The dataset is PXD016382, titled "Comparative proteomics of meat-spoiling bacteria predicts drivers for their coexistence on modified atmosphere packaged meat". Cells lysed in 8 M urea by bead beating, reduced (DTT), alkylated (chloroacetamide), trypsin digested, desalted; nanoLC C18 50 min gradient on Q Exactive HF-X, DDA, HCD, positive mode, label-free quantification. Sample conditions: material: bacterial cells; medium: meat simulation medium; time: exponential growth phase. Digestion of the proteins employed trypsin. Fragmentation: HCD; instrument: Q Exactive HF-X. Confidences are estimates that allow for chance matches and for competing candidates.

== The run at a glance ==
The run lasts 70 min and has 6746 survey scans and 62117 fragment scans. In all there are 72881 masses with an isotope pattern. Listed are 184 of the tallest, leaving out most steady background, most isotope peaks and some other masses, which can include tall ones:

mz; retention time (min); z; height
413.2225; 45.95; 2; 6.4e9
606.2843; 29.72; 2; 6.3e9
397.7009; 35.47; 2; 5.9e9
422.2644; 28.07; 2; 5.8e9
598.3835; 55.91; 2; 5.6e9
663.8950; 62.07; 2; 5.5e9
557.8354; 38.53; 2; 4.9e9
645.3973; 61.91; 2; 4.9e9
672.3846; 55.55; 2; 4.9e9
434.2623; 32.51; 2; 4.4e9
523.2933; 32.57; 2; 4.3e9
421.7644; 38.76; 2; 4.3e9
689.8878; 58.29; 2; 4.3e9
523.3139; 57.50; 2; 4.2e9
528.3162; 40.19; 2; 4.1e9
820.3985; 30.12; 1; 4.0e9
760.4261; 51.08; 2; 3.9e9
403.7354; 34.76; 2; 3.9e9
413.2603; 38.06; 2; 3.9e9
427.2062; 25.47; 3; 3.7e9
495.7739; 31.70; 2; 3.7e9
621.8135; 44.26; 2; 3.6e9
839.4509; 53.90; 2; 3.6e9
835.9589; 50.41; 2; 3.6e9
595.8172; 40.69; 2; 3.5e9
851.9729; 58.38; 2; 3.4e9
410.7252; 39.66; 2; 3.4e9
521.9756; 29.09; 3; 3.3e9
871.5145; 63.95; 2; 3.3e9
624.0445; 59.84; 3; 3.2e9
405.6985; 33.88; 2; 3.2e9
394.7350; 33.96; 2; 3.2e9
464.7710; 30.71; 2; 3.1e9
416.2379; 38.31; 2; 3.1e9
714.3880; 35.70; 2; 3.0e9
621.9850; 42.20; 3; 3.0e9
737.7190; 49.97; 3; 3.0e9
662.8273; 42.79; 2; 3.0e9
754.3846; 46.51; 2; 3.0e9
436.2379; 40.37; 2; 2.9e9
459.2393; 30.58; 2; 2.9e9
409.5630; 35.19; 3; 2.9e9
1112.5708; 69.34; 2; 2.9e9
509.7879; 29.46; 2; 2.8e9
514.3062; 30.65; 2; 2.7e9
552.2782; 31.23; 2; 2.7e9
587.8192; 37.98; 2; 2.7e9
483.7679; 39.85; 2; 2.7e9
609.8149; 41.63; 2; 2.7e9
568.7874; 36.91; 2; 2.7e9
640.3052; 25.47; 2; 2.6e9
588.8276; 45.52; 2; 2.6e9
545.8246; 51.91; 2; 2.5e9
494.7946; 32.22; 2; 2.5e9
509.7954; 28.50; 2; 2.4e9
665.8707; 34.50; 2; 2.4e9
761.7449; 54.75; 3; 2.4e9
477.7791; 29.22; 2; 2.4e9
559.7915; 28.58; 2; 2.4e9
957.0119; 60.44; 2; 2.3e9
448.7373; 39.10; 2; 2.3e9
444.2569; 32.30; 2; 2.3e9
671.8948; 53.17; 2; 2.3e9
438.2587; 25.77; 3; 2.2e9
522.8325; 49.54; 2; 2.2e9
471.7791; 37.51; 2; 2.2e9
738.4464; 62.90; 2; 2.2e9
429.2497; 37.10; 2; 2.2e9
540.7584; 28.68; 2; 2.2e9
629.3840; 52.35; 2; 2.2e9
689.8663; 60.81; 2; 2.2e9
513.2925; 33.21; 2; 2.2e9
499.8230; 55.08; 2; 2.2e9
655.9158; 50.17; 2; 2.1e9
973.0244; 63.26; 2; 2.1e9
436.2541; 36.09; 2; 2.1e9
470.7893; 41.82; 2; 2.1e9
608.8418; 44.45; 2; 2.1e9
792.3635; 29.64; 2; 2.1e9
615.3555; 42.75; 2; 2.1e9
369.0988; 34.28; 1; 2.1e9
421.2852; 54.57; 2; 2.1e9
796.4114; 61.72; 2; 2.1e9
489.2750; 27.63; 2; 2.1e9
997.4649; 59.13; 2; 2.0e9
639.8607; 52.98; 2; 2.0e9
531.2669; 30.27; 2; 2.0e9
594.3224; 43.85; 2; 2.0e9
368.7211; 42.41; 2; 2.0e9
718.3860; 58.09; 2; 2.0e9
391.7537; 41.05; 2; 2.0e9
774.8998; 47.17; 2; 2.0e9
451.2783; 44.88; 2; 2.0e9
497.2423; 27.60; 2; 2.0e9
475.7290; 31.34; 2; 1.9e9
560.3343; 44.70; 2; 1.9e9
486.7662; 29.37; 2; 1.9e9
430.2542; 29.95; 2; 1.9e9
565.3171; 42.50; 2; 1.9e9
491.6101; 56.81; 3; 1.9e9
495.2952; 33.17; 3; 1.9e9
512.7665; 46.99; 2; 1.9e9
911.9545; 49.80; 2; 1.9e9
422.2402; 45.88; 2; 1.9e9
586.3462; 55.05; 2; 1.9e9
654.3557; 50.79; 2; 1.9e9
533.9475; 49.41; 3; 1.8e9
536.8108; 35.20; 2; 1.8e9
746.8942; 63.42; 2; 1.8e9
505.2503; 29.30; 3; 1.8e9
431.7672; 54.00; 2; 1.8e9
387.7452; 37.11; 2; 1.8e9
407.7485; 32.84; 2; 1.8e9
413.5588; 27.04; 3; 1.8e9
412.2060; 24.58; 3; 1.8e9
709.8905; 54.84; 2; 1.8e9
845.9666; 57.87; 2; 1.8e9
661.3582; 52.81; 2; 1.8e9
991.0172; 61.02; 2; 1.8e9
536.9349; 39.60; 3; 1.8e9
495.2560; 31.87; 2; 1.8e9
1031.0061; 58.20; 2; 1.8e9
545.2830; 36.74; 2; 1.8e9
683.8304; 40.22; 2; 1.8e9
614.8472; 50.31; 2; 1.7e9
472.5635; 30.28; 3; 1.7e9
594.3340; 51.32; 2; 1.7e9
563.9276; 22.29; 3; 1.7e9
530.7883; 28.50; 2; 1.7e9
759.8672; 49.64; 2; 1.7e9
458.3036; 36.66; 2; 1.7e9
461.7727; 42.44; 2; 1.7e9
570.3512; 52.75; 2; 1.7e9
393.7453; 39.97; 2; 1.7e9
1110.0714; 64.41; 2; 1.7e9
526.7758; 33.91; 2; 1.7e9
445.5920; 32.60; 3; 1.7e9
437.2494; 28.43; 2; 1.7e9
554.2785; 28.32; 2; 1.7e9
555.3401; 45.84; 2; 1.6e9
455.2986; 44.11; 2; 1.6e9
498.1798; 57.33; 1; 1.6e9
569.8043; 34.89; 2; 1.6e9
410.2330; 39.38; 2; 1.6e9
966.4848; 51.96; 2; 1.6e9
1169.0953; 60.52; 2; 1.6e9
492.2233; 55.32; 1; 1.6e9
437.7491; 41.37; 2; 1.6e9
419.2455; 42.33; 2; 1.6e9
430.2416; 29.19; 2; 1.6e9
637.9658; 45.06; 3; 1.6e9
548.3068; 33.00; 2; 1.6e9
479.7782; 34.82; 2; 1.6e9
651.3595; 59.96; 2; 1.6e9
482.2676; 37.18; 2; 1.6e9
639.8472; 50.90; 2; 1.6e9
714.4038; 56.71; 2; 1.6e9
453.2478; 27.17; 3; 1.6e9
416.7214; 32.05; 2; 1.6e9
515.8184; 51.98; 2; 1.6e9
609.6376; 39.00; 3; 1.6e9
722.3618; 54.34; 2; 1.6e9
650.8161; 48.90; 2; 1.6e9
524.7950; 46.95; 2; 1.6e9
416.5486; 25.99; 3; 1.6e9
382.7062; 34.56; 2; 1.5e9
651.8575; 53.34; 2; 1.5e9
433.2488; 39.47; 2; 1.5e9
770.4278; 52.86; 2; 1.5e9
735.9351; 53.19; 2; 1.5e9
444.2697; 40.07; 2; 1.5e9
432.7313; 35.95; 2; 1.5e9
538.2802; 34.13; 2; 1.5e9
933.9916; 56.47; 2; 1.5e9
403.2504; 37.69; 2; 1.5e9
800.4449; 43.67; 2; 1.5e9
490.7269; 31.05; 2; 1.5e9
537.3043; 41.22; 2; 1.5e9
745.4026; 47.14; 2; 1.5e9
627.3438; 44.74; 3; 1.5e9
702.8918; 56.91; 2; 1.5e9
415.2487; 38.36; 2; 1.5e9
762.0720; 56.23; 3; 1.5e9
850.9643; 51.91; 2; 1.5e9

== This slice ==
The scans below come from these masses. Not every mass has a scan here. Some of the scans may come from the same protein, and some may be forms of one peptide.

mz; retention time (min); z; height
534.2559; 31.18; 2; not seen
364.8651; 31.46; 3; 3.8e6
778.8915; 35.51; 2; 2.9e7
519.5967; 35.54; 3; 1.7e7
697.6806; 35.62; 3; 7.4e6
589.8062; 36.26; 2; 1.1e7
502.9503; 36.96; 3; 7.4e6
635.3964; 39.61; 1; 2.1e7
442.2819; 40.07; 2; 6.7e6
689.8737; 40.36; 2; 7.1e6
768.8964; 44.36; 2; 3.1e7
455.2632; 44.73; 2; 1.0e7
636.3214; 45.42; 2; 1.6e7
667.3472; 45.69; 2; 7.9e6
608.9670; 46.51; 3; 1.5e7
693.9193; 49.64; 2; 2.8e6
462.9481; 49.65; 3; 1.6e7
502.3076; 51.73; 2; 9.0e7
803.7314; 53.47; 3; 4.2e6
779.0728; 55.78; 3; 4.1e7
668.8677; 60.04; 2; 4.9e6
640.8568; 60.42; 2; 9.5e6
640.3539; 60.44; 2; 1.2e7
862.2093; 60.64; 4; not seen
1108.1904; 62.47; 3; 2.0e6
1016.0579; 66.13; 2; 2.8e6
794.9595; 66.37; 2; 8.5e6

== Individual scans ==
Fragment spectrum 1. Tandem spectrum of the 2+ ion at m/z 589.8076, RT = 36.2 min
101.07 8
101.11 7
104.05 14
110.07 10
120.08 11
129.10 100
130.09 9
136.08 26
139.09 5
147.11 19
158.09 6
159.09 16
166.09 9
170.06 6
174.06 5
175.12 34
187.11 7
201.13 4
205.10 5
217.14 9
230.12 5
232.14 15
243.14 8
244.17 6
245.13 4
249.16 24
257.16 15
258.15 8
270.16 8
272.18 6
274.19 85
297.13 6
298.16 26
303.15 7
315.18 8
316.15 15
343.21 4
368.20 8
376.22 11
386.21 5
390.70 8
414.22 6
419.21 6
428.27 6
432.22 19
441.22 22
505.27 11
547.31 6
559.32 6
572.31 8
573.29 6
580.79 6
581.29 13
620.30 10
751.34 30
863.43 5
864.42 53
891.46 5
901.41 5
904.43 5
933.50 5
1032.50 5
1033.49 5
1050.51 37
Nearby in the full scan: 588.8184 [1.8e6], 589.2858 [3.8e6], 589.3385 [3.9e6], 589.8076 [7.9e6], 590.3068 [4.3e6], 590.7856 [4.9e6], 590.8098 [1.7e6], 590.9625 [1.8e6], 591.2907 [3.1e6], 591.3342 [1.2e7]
Assignments: Q immonium (101.07), a1 (101.11), M immonium (104.05), y1-18 (129.10), y1-17 (130.09), y1 (147.11), W immonium (159.09), y2-18 (257.16), y2-17 (258.15), b2-17 (298.16), b2 (315.18), y3 (376.22), b3 (428.27), y4 (505.27), p-17^2 (581.29), y5 (620.30), y6 (751.34), y7 (864.42), b7 (904.43), b8 (1032.50), y8-17 (1033.49), y8 (1050.51)
Peptide: KWIMDETQK (prob. 99%)

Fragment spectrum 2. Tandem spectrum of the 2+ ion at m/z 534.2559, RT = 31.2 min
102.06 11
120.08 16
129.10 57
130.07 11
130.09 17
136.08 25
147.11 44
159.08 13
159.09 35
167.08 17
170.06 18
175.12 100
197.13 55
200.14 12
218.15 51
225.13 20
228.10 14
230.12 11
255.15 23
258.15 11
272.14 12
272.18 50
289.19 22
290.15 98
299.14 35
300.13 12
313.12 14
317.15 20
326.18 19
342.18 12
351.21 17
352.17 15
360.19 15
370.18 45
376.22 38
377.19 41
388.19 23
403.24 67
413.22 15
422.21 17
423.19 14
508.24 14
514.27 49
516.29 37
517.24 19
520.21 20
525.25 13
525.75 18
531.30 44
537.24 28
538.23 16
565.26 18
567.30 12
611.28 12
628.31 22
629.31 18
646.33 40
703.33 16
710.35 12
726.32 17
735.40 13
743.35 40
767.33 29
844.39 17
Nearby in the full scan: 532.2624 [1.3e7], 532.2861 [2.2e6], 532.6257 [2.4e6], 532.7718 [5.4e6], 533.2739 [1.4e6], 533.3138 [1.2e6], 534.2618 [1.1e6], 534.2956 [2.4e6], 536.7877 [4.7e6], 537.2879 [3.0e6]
Assignments: y1-17 (130.09), y1 (147.11), W immonium (159.09), y2-17 (258.15), a2 (272.18), y3 (376.22), y6-64 (703.33), y6 (767.33)
Peptide: WIM[+15.9949]DETQK isolated at M+1 (prob. 35%)

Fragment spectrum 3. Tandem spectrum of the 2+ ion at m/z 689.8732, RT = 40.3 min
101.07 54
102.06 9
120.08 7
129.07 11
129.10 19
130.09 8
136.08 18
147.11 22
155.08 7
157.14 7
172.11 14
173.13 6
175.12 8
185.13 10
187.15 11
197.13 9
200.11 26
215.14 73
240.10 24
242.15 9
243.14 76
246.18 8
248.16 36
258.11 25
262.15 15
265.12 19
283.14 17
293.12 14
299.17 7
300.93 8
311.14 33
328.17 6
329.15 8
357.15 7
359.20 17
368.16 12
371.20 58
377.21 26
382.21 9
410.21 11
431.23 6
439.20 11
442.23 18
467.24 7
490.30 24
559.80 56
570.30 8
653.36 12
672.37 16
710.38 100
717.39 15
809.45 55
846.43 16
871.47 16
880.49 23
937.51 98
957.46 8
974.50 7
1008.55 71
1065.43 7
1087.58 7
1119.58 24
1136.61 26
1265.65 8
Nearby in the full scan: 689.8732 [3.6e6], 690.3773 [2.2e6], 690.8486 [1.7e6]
Assignments: Q immonium (101.07), E immonium (102.06), AG internal (129.07), y1-18 (129.10), y1-17 (130.09), Y immonium (136.08), y1 (147.11), QA-28 internal (172.11), QA internal (200.11), a2 (215.14), EQ-18 internal (240.10), b2 (243.14), y2 (248.16), EQ internal (258.11), AGAV internal (299.17), EQA-18 internal (311.14), QAGA internal (328.17), EQA internal (329.15), y3-18 (359.20), b3 (371.20), y3 (377.21), b4 (442.23), y4 (490.30), y11-18^2 (559.80), b6 (570.30), y5 (653.36), y6 (710.38), y7 (809.45), y8 (880.49), y9 (937.51), y10 (1008.55), y11-17 (1119.58), y11 (1136.61), y12 (1265.65)
Peptide: IEQAGAVGYIETK (prob. 99%)
Likely co-fragmented peptide: EYLQEGVAEDVK, 2+, precursor 690.35. Ions: y2 (246.18), b2 (293.12), y7 (717.39), y8 (846.43), y9 (974.50), y10 (1087.58)

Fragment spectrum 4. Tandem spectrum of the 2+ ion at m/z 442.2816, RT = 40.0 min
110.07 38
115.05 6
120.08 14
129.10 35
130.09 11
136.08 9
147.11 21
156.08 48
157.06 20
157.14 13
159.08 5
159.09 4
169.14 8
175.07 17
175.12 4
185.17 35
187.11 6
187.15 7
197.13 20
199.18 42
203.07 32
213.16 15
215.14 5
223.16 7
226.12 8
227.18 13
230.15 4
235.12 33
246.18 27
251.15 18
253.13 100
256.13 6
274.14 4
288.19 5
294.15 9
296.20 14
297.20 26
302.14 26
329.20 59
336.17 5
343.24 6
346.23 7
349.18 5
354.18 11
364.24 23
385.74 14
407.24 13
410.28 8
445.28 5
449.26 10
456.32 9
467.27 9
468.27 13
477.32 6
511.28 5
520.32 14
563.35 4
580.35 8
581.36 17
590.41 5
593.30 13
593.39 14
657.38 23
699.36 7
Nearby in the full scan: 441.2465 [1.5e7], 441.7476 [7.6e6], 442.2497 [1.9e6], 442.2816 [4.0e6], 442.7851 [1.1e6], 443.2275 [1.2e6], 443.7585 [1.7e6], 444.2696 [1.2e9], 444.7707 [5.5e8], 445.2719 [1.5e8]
Assignments: H immonium (110.07), y1-18 (129.10), y1-17 (130.09), y1 (147.11), a2 (199.18), b2 (227.18), y2-64 (230.15), y2 (294.15), y5-64^2 (297.20), y5^2 (329.20), y3-64 (343.24), b3-18 (346.23), b3 (364.24), y6^2 (385.74), y3 (407.24), p-64^2 (410.28), y4-64 (456.32), b4 (477.32), HLLM[+15.9949] internal (511.28), y4 (520.32), b5 (590.41), y5-64 (593.39), y5 (657.38)
Peptide: LLHLLM[+15.9949]K (prob. 99%)

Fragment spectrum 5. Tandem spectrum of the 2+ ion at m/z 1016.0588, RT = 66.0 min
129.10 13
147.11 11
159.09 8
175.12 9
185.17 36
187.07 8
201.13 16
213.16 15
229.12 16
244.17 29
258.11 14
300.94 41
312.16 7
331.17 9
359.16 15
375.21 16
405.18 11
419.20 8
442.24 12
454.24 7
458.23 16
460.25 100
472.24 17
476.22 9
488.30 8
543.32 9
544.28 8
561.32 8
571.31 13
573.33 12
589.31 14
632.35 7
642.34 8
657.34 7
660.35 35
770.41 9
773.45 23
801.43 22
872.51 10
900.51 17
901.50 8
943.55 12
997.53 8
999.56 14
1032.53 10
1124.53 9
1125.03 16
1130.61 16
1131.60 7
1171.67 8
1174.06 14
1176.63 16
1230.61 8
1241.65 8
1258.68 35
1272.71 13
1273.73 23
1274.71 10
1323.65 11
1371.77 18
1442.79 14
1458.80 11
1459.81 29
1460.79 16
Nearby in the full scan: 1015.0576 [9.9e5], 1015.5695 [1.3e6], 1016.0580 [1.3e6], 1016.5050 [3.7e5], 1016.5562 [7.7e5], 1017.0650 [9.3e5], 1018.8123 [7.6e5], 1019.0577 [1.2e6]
Assignments: y1-18 (129.10), y1 (147.11), y2 (244.17), GEA internal (258.11), y3 (375.21), b4 (405.18), b5 (476.22), y4 (488.30), b6 (589.31), a7 (632.35), b7-18 (642.34), b7 (660.35), y8 (801.43), y9 (900.51), b9 (901.50), y10 (999.56), b10 (1032.53), y11 (1130.61), b11 (1131.60), y12-17 (1241.65), y12 (1258.68), y13 (1371.77), y14 (1442.79)
Peptide: AFGEALAIQMVVGNAALMPK (prob. 99%)
Likely co-fragmented peptide: VIGSDVWTDLAVLSIPSEK, 2+, precursor 1015.06. Ions: b2 (213.16), y4 (460.25), b5 (472.24), y5 (573.33), y7 (773.45), y8 (872.51), y11 (1171.67), y13 (1458.80)

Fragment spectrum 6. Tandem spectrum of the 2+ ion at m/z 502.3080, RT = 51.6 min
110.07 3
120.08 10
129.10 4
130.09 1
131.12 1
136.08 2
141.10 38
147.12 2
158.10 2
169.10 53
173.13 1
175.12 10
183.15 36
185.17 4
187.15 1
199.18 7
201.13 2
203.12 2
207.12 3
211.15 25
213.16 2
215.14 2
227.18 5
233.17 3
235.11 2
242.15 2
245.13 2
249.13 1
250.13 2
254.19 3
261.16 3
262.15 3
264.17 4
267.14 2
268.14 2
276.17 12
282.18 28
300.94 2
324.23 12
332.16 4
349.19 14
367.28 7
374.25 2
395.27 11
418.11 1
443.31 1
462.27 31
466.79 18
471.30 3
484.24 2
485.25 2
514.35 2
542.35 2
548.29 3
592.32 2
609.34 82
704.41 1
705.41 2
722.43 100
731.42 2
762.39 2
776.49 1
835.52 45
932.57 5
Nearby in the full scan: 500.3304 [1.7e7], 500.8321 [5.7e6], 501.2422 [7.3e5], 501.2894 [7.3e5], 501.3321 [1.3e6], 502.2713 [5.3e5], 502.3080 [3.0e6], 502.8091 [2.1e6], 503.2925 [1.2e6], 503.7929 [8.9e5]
Assignments: F immonium (120.08), a2 (141.10), y1-17 (158.10), b2 (169.10), IS-28 internal (173.13), y1 (175.12), PI-28 internal (183.15), IL-28 internal (199.18), IS internal (201.13), PI internal (211.15), IL internal (227.18), LF-28 internal (233.17), y2-17 (245.13), a3 (254.19), LF internal (261.16), y2 (262.15), b3-18 (264.17), b3 (282.18), PIL internal (324.23), y3-17 (332.16), y3 (349.19), a4 (367.28), ILF internal (374.25), b4 (395.27), y4 (462.27), y8^2 (466.79), PILF internal (471.30), y5-17 (592.32), y5 (609.34), y6-18 (704.41), y6-17 (705.41), y6 (722.43), y7 (835.52), y8 (932.57)
Peptide: APILFISSR (prob. 99%)

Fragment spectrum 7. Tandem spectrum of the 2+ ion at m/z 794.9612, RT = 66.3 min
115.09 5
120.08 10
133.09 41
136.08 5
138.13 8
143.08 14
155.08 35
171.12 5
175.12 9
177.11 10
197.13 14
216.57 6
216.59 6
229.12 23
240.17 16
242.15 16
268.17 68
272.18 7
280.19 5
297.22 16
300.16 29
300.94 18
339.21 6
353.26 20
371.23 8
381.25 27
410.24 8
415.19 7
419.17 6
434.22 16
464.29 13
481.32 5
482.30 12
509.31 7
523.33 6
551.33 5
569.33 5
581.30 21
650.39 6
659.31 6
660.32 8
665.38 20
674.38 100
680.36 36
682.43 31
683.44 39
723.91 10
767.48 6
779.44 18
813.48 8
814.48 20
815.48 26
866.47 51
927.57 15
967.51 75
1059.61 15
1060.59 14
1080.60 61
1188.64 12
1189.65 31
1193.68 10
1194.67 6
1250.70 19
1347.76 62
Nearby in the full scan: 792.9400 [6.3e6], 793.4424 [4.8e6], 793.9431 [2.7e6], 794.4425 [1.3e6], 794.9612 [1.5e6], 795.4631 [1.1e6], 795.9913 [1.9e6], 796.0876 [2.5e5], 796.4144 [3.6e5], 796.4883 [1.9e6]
Assignments: a2 (115.09), F immonium (120.08), b2 (143.08), PG internal (155.08), AV internal (171.12), y1 (175.12), VP internal (197.13), b3 (242.15), AVP internal (268.17), b4 (339.21), PGIL internal (381.25), y4 (434.22), a6 (481.32), PGILT internal (482.30), b6 (509.31), PGILTS internal (569.33), y5 (581.30), y13-18^2 (665.38), y13^2 (674.38), y6 (680.36), y14^2 (723.91), y7 (779.44), y8 (866.47), y9 (967.51), y10 (1080.60), y11 (1193.68), y12 (1250.70), y13 (1347.76)
Peptide: AAVPGILTSVVFGMAR (prob. 99%)

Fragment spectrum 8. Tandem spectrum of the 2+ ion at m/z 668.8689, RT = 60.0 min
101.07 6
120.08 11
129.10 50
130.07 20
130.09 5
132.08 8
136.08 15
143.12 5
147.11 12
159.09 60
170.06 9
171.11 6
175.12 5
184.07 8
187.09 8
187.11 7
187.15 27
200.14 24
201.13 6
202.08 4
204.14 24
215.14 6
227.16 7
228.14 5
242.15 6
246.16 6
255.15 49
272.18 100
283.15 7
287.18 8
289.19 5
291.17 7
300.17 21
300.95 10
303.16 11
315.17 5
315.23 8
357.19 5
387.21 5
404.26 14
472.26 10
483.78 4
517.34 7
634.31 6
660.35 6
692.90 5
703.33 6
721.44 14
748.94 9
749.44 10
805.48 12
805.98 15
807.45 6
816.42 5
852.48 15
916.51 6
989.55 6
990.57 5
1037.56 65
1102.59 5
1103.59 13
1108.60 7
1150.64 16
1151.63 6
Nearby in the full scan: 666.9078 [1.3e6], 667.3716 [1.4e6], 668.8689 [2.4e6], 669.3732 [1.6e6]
Assignments: Q immonium (101.07), F immonium (120.08), LG-28 internal (143.12), W immonium (159.09), LG internal (171.11), y2-17 (187.11), LS internal (201.13), y2 (204.14), a2 (272.18), b2 (300.17), b3 (357.19), y4 (404.26), y5 (517.34), p-17^2 (660.35), y7 (721.44), y8 (852.48), y10 (1037.56), y11 (1150.64)
Peptide: WLGQMGFLSIKG (prob. 99%)

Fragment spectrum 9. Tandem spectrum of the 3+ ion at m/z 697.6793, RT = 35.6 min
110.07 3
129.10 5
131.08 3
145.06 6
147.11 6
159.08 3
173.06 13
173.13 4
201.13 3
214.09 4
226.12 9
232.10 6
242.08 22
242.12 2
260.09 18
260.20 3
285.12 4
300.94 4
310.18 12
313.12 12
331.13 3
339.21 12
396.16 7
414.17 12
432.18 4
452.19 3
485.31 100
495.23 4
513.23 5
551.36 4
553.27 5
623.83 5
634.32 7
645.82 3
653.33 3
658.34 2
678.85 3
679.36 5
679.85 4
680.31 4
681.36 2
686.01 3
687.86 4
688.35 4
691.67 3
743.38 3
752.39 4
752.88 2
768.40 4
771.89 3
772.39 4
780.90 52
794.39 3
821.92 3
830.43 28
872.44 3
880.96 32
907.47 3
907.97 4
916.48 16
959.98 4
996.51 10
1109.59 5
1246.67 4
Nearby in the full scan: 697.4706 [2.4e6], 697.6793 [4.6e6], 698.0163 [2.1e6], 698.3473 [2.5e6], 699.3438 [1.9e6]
Assignments: H immonium (110.07), y1-18 (129.10), SA-28 internal (131.08), a2 (145.06), y1 (147.11), SA internal (159.08), b2 (173.06), TV-28 internal (173.13), TV internal (201.13), a3 (232.10), b3-18 (242.08), b3 (260.09), y2 (310.18), b4-18 (313.12), b4 (331.13), b5-18 (414.17), b5 (432.18), GEQH internal (452.19), b6-18 (513.23), y4 (553.27), y10^2 (623.83), y11-18^2 (678.85), y11-18^2 isotope (679.36), y5 (681.36), y11^2 (687.86), p-18^3 (691.67), y12-18^2 (743.38), y12^2 (752.39), y6 (768.40), y13-18^2 (771.89), y13-17^2 (772.39), y13^2 (780.90), y14-17^2 (821.92), y14^2 (830.43), y15-17^2 (872.44), y15^2 (880.96), y16-18^2 (907.47), y16-17^2 (907.97), y16^2 (916.48), y17^2 (959.98), y8 (996.51), y9 (1109.59), y10 (1246.67)
Peptide: DGSATVGEQHIDLSKNEYK (prob. 99%)

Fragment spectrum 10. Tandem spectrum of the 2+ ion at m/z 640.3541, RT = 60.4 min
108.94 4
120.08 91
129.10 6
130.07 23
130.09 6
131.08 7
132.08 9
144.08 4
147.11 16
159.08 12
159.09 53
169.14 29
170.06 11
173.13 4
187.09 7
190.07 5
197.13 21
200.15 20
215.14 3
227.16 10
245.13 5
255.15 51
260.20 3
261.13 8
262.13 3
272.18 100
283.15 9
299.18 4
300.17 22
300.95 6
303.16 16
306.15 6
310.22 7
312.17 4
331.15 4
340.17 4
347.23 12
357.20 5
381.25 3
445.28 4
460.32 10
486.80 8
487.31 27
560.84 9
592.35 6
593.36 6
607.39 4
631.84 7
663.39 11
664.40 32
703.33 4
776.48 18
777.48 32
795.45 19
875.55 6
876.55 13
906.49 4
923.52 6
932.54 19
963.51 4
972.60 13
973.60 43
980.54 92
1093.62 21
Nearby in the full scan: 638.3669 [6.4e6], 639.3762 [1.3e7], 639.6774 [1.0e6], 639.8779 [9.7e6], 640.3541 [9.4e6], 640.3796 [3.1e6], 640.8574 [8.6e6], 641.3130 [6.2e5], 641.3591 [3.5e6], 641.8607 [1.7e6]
Against scan 8, the neutral mass is about 57.03 Da lighter. The peaks in common include that scan's b2 and b3. Moved by the same mass: scan 8's y4 to 347.23 (y3 here), y5 to 460.32 (y4 here), y7 to 664.40 (y6 here), y8 to 795.45 (y7 here), y10 to 980.54 (y9 here).
Assignments: F immonium (120.08), y1-18 (129.10), y1-17 (130.09), y1 (147.11), W immonium (159.09), y2 (260.20), a2 (272.18), LGQ internal (299.18), b2 (300.17), y3 (347.23), b3 (357.20), y4 (460.32), y5 (607.39), p-17^2 (631.84), y6 (664.40), y7 (795.45), y8-17 (906.49), y8 (923.52), y9-17 (963.51), y9 (980.54), y10 (1093.62)
Peptide: WLGQMGFLSIK (prob. 99%)

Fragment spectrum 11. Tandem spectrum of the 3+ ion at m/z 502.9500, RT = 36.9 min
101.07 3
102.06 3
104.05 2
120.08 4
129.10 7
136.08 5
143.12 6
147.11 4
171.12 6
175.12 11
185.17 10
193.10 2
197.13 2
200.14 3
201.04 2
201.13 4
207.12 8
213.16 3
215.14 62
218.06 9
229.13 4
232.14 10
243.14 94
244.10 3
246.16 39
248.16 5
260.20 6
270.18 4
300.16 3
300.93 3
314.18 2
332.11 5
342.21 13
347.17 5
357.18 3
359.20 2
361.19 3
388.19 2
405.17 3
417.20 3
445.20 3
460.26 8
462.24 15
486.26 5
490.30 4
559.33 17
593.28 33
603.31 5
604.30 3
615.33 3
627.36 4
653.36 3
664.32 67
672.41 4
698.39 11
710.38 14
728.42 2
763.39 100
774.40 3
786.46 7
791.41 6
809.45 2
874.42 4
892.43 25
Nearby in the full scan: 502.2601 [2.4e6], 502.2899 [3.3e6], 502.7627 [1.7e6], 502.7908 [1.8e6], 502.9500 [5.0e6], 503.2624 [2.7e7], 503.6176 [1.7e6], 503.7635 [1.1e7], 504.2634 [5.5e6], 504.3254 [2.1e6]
Assignments: -
Peptide: unknown

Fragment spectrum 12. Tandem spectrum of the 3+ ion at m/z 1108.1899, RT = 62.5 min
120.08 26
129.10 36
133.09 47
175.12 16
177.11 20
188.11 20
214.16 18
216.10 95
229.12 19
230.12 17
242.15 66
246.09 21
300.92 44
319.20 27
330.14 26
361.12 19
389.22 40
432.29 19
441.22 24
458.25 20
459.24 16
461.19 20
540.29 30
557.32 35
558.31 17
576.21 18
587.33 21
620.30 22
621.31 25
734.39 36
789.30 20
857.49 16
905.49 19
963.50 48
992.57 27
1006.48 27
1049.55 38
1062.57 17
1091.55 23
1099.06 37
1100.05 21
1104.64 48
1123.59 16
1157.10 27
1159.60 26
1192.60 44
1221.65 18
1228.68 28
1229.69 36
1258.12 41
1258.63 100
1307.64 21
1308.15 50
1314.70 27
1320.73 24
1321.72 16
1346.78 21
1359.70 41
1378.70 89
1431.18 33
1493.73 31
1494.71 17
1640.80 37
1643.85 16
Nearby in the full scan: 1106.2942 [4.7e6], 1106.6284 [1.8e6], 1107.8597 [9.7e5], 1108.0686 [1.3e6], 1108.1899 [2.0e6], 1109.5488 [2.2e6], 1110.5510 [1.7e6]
Assignments: F immonium (120.08), y1-18 (129.10), a2 (188.11), b2 (216.10), MGG internal (246.09), y3 (319.20), b3 (330.14), NMD internal (361.12), y4 (432.29), b4 (461.19), b5 (576.21), b7-17 (789.30), y20^2 (1091.55), y10 (1104.64), y21^2 (1157.10), y22^2 (1192.60), y23^2 (1258.12), y23^2 isotope (1258.63), y24^2 (1307.64), y12 (1346.78)
Peptide: NTNMDMVMAMNMGGDDFVNKPFSIEVLTAK isolated at M+2 (prob. 80%) or NTNMDMVMAMN[+0.9840]MGGDDFVNKPFSIEVLTAK isolated at M+1 (prob. 5%)

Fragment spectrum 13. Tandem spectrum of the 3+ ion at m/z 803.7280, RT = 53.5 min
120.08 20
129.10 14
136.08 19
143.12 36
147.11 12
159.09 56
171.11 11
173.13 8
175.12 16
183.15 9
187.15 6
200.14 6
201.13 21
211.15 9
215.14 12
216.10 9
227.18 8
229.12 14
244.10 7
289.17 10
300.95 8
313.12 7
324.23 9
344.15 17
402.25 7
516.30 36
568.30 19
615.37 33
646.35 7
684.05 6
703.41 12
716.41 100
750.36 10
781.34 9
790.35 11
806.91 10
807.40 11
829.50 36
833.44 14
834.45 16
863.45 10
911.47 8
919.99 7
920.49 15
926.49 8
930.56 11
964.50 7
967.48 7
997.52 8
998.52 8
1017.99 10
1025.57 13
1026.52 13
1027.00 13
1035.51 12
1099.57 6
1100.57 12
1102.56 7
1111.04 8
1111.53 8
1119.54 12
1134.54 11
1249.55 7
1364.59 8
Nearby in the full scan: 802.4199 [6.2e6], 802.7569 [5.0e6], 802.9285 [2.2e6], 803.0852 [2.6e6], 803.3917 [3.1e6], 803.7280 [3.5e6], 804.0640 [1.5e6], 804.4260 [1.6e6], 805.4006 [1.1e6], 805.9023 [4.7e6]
Assignments: Y immonium (136.08), a2 (143.12), W immonium (159.09), b2 (171.11), TV-28 internal (173.13), y1 (175.12), TL-28 internal (187.15), TV internal (201.13), TL internal (215.14), NT internal (216.10), y2 (289.17), y3 (402.25), y4 (516.30), y5 (615.37), y6 (716.41), b13-18^2 (781.34), b13^2 (790.35), y7 (829.50), y15^2 (911.47), y8 (930.56), y17-17^2 (1017.99), y18^2 (1119.54), b9 (1134.54), b10 (1249.55), b11 (1364.59)
Peptide: GLWDDERYVDDNTLTVNINR isolated at M+1 (prob. 95%)

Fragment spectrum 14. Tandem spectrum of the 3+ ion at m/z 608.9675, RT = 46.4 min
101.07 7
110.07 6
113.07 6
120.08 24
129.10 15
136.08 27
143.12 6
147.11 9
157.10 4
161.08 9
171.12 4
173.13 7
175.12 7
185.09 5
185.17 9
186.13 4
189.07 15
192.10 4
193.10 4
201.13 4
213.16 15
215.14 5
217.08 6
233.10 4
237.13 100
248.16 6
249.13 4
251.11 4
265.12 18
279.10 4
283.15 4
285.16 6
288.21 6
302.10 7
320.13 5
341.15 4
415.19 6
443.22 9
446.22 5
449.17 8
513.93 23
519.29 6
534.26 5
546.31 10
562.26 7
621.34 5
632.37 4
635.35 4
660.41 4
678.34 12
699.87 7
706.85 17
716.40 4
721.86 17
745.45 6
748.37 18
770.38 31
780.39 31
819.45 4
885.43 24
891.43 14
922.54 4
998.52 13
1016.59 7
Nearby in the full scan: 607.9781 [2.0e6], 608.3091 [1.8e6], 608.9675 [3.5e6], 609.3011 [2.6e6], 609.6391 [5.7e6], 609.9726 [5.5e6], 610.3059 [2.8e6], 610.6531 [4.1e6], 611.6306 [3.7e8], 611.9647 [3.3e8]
Assignments: H immonium (110.07), F immonium (120.08), Y immonium (136.08), SL-28 internal (173.13), y1 (175.12), SL internal (201.13), a2 (237.13), b2 (265.12), GDE internal (302.10), FGD internal (320.13), GDEI internal (415.19), y8^2 (443.22), FGDE internal (449.17), y5 (546.31), y12^2 (678.34), y13^2 (706.85), y7 (748.37), y14^2 (780.39), y8 (885.43), y9 (998.52)
Peptide: TYFGDEIIHSDGSLNR isolated at M+1 (prob. 99%)

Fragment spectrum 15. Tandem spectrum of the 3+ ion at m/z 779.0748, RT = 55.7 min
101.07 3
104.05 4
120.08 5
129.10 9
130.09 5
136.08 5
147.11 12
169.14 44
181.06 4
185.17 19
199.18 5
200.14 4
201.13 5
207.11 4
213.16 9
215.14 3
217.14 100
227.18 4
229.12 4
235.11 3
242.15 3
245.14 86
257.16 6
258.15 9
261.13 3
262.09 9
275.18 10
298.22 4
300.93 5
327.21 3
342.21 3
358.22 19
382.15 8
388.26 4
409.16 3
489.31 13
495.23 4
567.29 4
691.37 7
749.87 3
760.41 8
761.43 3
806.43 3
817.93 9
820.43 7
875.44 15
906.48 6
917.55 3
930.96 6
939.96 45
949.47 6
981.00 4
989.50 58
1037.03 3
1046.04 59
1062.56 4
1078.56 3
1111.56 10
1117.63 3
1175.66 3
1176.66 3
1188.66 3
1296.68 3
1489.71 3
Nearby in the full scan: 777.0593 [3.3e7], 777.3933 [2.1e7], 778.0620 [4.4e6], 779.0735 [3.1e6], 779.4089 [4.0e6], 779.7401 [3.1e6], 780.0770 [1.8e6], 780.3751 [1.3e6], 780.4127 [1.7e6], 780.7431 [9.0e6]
Assignments: Q immonium (101.07), M immonium (104.05), y1-18 (129.10), y1-17 (130.09), y1 (147.11), IV-28 internal (185.17), IS internal (201.13), IV internal (213.16), TI internal (215.14), a2 (217.14), VE internal (229.12), LQ internal (242.15), b2 (245.14), y2-18 (257.16), y2-17 (258.15), y2 (275.18), IVE internal (342.21), b3 (358.22), y3 (388.26), y4 (489.31), y6 (691.37), y13^2 (760.41), y14^2 (817.93), y15^2 (875.44), y16-18^2 (930.96), y16^2 (939.96), y17^2 (989.50), y18-18^2 (1037.03), y18^2 (1046.04), y19^2 (1111.56)
Peptide: IMIVEDDETIRDTISDTLQK (prob. 99%)

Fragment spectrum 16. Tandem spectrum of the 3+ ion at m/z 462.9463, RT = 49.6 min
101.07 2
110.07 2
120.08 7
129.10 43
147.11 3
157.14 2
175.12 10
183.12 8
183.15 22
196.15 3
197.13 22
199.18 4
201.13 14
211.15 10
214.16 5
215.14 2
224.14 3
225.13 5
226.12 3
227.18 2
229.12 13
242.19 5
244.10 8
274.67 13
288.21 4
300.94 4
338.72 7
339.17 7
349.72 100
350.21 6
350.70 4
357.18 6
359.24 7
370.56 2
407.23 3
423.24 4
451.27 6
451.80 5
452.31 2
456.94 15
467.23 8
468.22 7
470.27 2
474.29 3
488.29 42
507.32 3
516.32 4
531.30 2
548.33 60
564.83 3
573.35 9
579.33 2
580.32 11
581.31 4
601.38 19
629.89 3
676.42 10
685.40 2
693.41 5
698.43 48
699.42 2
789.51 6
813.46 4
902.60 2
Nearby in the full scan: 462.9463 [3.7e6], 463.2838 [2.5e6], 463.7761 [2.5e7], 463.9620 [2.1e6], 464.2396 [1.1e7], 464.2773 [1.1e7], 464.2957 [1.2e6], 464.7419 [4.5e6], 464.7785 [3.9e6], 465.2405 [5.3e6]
Assignments: a1 (101.07), y1 (175.12), a2 (214.16), b2-18 (224.14), b2-17 (225.13), y4^2 (274.67), y2 (288.21), y5^2 (338.72), b3-17 (339.17), LNE internal (357.18), y3 (451.27), y7^2 (451.80), p-18^3 (456.94), b4-18 (467.23), b4-17 (468.22), LNEL internal (470.27), y8-18^2 (507.32), y8^2 (516.32), y4-17 (531.30), y4 (548.33), y9-17^2 (564.83), y9^2 (573.35), b5-18 (580.32), y10^2 (629.89), y5 (676.42), b6-18 (693.41), y6 (789.51)
Peptide: QLNELLKPYIR (prob. 99%)
Likely co-fragmented peptide: LDPIEALR, 2+, precursor 463.78. Ions: b2 (229.12), y3 (359.24), y4 (488.29), y5 (601.38), y6 (698.43), y7 (813.46)

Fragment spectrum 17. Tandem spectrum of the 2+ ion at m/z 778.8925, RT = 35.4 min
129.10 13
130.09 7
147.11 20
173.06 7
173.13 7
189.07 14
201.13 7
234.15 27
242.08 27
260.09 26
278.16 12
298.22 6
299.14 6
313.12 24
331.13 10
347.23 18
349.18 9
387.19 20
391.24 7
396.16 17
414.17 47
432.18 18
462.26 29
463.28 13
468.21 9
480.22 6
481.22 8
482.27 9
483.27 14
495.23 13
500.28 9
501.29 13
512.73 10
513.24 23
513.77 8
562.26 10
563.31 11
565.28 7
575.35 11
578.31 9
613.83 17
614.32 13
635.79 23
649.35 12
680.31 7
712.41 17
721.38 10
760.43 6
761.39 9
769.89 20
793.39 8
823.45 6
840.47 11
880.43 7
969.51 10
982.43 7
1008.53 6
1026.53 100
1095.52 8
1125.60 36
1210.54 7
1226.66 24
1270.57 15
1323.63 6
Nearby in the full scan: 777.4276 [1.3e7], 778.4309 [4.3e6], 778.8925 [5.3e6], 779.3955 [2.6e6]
Against scan 9, the neutral mass is about 534.25 Da lighter. The peaks in common include that scan's b2, b3, b4, b5 and y1. Moved by the same mass, divided by the ion's charge: scan 9's y6 to 234.15 (y2 here), y8 to 462.26 (y4 here), y9 to 575.35 (y5 here), y10 to 712.41 (y6 here), y13^2 to 513.77 (y9^2 here).
Assignments: y1-18 (129.10), y1-17 (130.09), y1 (147.11), b2 (173.06), TV-28 internal (173.13), TV internal (201.13), y2 (234.15), b3-18 (242.08), b3 (260.09), b4-18 (313.12), b4 (331.13), y3 (347.23), TVGE internal (387.19), b5-18 (414.17), b5 (432.18), y4 (462.26), b6-18 (513.24), y9^2 (513.77), y10^2 (563.31), y5 (575.35), y11^2 (613.83), y12^2 (649.35), y6 (712.41), y14^2 (721.38), p-18^2 (769.89), y7-17 (823.45), y7 (840.47), y8 (969.51), b10 (982.43), y9-18 (1008.53), y9 (1026.53), b11 (1095.52), y10 (1125.60), b12 (1210.54), y11 (1226.66), b13 (1323.63)
Peptide: DGSATVGEQHIDLSK (prob. 99%)

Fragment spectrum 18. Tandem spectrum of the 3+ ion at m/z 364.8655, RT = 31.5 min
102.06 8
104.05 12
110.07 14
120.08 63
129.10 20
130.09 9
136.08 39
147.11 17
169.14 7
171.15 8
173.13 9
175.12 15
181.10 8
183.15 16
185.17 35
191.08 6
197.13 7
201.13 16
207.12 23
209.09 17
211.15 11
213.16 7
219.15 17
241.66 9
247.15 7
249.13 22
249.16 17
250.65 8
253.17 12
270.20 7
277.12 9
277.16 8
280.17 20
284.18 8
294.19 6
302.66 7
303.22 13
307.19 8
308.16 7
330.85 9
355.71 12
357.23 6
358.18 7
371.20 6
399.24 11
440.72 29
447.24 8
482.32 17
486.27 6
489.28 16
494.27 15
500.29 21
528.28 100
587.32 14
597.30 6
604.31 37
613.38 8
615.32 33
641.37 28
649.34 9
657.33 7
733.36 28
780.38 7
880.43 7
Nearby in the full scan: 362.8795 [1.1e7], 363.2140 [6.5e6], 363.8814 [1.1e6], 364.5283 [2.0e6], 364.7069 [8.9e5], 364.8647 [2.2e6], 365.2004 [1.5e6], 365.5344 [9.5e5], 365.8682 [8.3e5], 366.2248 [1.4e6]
Assignments: E immonium (102.06), F immonium (120.08), y1 (175.12), a2 (185.17), b2 (213.16), y5^2 (302.66), y2 (303.22), y6-18^2 (358.18), y7^2 (440.72), y4 (489.28), y5 (604.31), y6 (733.36), y7 (880.43)
Peptide: IVFEDGEKR (prob. 99%)

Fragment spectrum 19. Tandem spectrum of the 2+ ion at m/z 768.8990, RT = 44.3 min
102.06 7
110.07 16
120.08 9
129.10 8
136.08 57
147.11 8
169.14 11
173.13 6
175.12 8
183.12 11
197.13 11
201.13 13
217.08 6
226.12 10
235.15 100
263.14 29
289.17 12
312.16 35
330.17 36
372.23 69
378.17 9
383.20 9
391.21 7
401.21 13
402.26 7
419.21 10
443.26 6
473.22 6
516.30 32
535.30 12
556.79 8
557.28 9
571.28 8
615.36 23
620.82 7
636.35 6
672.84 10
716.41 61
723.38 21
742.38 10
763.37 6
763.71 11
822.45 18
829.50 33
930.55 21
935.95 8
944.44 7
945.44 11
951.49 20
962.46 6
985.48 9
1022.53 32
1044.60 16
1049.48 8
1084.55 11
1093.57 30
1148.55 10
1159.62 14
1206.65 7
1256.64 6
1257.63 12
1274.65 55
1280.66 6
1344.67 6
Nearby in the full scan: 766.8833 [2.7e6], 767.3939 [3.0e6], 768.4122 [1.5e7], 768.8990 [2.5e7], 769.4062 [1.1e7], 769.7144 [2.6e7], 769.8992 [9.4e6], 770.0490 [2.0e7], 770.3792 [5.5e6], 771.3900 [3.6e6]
Assignments: Y immonium (136.08), y1 (175.12), a2 (235.15), b2 (263.14), y2 (289.17), b3 (378.17), y4 (516.30), y5 (615.36), y6 (716.41), y7 (829.50), y8 (930.55), y9 (1044.60), y10 (1159.62), y11-18 (1256.64), y11-17 (1257.63), y11 (1274.65)
Peptide: YVDDNTLTVNINR (prob. 99%)
Likely co-fragmented peptide: LSELAAEVSTYPQK, 2+, precursor 768.42. Ions: y1 (147.11), b2 (201.13), b3 (330.17), y3 (372.23), b4 (443.26), y4 (535.30), y5 (636.35), y6 (723.38), y7 (822.45), y8 (951.49), y9 (1022.53), y10 (1093.57), y11 (1206.65)

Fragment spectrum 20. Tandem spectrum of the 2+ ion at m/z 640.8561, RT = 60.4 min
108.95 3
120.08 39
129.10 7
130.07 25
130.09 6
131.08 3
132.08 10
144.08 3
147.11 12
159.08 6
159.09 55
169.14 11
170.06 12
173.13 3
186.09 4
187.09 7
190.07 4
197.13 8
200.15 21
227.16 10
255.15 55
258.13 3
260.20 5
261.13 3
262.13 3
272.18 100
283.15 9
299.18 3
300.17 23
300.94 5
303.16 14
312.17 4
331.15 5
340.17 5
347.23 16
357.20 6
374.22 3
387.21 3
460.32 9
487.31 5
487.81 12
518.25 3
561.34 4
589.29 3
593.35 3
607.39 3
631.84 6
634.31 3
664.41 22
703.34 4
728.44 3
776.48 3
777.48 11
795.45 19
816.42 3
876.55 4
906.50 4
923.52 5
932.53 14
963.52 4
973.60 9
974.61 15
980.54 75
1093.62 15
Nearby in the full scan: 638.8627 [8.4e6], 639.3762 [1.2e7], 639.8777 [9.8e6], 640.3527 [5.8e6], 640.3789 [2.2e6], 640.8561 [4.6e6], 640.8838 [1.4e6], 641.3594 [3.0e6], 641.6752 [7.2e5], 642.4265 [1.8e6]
Assignments: F immonium (120.08), y1-18 (129.10), y1-17 (130.09), y1 (147.11), W immonium (159.09), GQ internal (186.09), y2 (260.20), a2 (272.18), LGQ internal (299.18), b2 (300.17), y3 (347.23), b3 (357.20), y4 (460.32), y5 (607.39), p-17^2 (631.84), y6 (664.41), y7 (795.45), y8-17 (906.50), y8 (923.52), y9-17 (963.52), y9 (980.54), y10 (1093.62)
Peptide: WLGQMGFLSIK isolated at M+1 (prob. 99%)

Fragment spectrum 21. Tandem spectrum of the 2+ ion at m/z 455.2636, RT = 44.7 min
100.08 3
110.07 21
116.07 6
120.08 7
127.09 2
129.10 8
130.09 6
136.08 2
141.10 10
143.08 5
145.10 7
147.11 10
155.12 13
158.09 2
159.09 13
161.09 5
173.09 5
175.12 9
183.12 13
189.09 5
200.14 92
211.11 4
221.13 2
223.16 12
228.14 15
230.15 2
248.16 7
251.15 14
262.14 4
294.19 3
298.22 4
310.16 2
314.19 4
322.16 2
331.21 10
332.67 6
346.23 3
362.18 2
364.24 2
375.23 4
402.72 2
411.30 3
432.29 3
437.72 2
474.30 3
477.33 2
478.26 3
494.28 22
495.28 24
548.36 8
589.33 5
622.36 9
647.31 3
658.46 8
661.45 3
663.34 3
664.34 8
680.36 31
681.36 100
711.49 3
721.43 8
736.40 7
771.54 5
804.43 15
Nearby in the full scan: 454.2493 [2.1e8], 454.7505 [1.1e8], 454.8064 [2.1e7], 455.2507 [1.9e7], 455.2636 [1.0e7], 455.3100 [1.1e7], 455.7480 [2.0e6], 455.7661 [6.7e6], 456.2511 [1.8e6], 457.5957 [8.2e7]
Assignments: F immonium (120.08), y1-18 (129.10), y1-17 (130.09), y1 (147.11), a2 (161.09), b2 (189.09), y2 (294.19), y5 (622.36), y6 (721.43)
Peptide: STVSQLFK (prob. 60%)

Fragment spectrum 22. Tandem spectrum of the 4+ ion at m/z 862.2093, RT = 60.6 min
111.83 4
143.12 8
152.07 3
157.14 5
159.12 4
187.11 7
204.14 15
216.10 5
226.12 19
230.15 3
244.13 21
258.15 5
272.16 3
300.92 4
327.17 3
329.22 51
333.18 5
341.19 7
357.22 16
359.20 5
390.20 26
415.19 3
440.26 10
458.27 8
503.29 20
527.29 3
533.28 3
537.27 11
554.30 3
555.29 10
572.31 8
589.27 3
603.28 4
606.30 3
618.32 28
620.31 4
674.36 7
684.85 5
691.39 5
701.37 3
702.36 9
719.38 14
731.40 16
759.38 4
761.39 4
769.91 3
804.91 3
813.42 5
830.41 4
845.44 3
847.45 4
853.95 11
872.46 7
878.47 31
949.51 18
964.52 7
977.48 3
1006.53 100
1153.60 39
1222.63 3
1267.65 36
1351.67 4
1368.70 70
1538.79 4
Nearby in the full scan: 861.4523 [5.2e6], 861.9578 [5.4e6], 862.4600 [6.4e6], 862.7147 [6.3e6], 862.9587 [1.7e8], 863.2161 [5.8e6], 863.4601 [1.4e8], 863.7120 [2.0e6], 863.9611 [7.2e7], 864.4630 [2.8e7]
Assignments: -
Peptide: unassigned

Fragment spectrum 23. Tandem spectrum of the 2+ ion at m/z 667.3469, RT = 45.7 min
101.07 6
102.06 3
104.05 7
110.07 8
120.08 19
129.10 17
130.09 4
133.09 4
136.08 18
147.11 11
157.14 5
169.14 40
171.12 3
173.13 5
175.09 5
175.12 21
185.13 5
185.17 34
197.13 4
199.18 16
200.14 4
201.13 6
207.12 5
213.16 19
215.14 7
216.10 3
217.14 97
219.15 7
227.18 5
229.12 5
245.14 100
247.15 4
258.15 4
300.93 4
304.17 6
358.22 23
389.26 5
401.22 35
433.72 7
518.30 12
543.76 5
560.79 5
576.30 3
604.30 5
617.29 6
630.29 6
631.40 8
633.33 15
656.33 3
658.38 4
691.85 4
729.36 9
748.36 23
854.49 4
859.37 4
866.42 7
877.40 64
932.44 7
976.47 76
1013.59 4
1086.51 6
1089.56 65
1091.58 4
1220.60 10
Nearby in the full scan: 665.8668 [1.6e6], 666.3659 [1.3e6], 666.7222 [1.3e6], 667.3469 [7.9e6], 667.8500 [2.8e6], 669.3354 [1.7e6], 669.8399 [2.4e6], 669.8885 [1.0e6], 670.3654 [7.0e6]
Assignments: E immonium (102.06), M immonium (104.05), y1 (175.12), IV-28 internal (185.17), TI-18 internal (197.13), VE-28 internal (201.13), IV internal (213.16), TI internal (215.14), a2 (217.14), VE internal (229.12), b2 (245.14), b3 (358.22), y3 (389.26), y4 (518.30), y5 (633.33), y6 (748.36), y7 (877.40), y8 (976.47), y9 (1089.56), y10 (1220.60)
Peptide: IMIVEDDETIR (prob. 99%)

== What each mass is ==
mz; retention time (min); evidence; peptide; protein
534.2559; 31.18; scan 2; WIM[+15.9949]DETQK isolated at M+1 (only a guess); coaE, if the peptide is right
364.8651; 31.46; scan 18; IVFEDGEKR; coaE
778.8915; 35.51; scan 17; DGSATVGEQHIDLSK; DNA-binding response regulator (A0A2R7ZZC3)
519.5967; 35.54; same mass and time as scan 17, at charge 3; DGSATVGEQHIDLSK; DNA-binding response regulator (A0A2R7ZZC3)
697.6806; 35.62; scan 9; DGSATVGEQHIDLSKNEYK; DNA-binding response regulator (A0A2R7ZZC3)
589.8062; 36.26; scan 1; KWIMDETQK; coaE
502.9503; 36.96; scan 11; unknown; -
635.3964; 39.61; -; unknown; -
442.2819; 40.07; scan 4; LLHLLM[+15.9949]K; DNA-binding response regulator (A0A2R7ZZC3)
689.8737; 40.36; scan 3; IEQAGAVGYIETK; DNA-binding response regulator (A0A2R7ZZC3)
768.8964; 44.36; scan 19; YVDDNTLTVNINR; DNA-binding response regulator (A0A2R7ZZC3)
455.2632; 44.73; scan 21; STVSQLFK (uncertain); coaE, if the peptide is right
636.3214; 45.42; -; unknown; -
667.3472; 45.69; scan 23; IMIVEDDETIR; DNA-binding response regulator (A0A2R7ZZC3)
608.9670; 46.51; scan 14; TYFGDEIIHSDGSLNR isolated at M+1; coaE
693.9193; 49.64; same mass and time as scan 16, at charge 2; QLNELLKPYIR; coaE
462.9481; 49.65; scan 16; QLNELLKPYIR; coaE
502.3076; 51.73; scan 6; APILFISSR; DNA-binding response regulator (A0A2R7ZZC3)
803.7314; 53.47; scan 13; GLWDDERYVDDNTLTVNINR isolated at M+1; DNA-binding response regulator (A0A2R7ZZC3)
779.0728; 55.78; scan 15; IMIVEDDETIRDTISDTLQK; DNA-binding response regulator (A0A2R7ZZC3)
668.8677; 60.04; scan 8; WLGQMGFLSIKG; coaE
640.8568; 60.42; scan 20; WLGQMGFLSIK isolated at M+1; coaE
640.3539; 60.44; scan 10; WLGQMGFLSIK; coaE
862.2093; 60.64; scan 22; unknown; -
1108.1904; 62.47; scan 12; NTNMDMVMAMNMGGDDFVNKPFSIEVLTAK isolated at M+2 (uncertain); DNA-binding response regulator (A0A2R7ZZC3)
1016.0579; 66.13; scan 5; AFGEALAIQMVVGNAALMPK; pstC
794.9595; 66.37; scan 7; AAVPGILTSVVFGMAR; pstC

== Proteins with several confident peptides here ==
- Scans 1, 8, 10, 14, 16, 18 and 20: 6 peptides of Dephospho-CoA kinase (coaE, A0AAW8R8W3). These scans cover residues 52-67, 73-81, 83-102 and 192-203 of its 203 residues. Scans 2 and 21 may belong here too.
- Scans 3, 4, 6, 9, 12, 13, 15, 17, 19 and 23: 10 peptides of DNA-binding response regulator (CKN69_08240, A0A2R7ZZC3). These scans cover residues 4-23, 73-111, 141-166, 180-199 and 204-216 of its 224 residues.
- Scans 5 and 7: 2 peptides of Phosphate transport system permease protein (pstC, A0A2R7ZY72). These scans cover residues 213-248 of its 306 residues.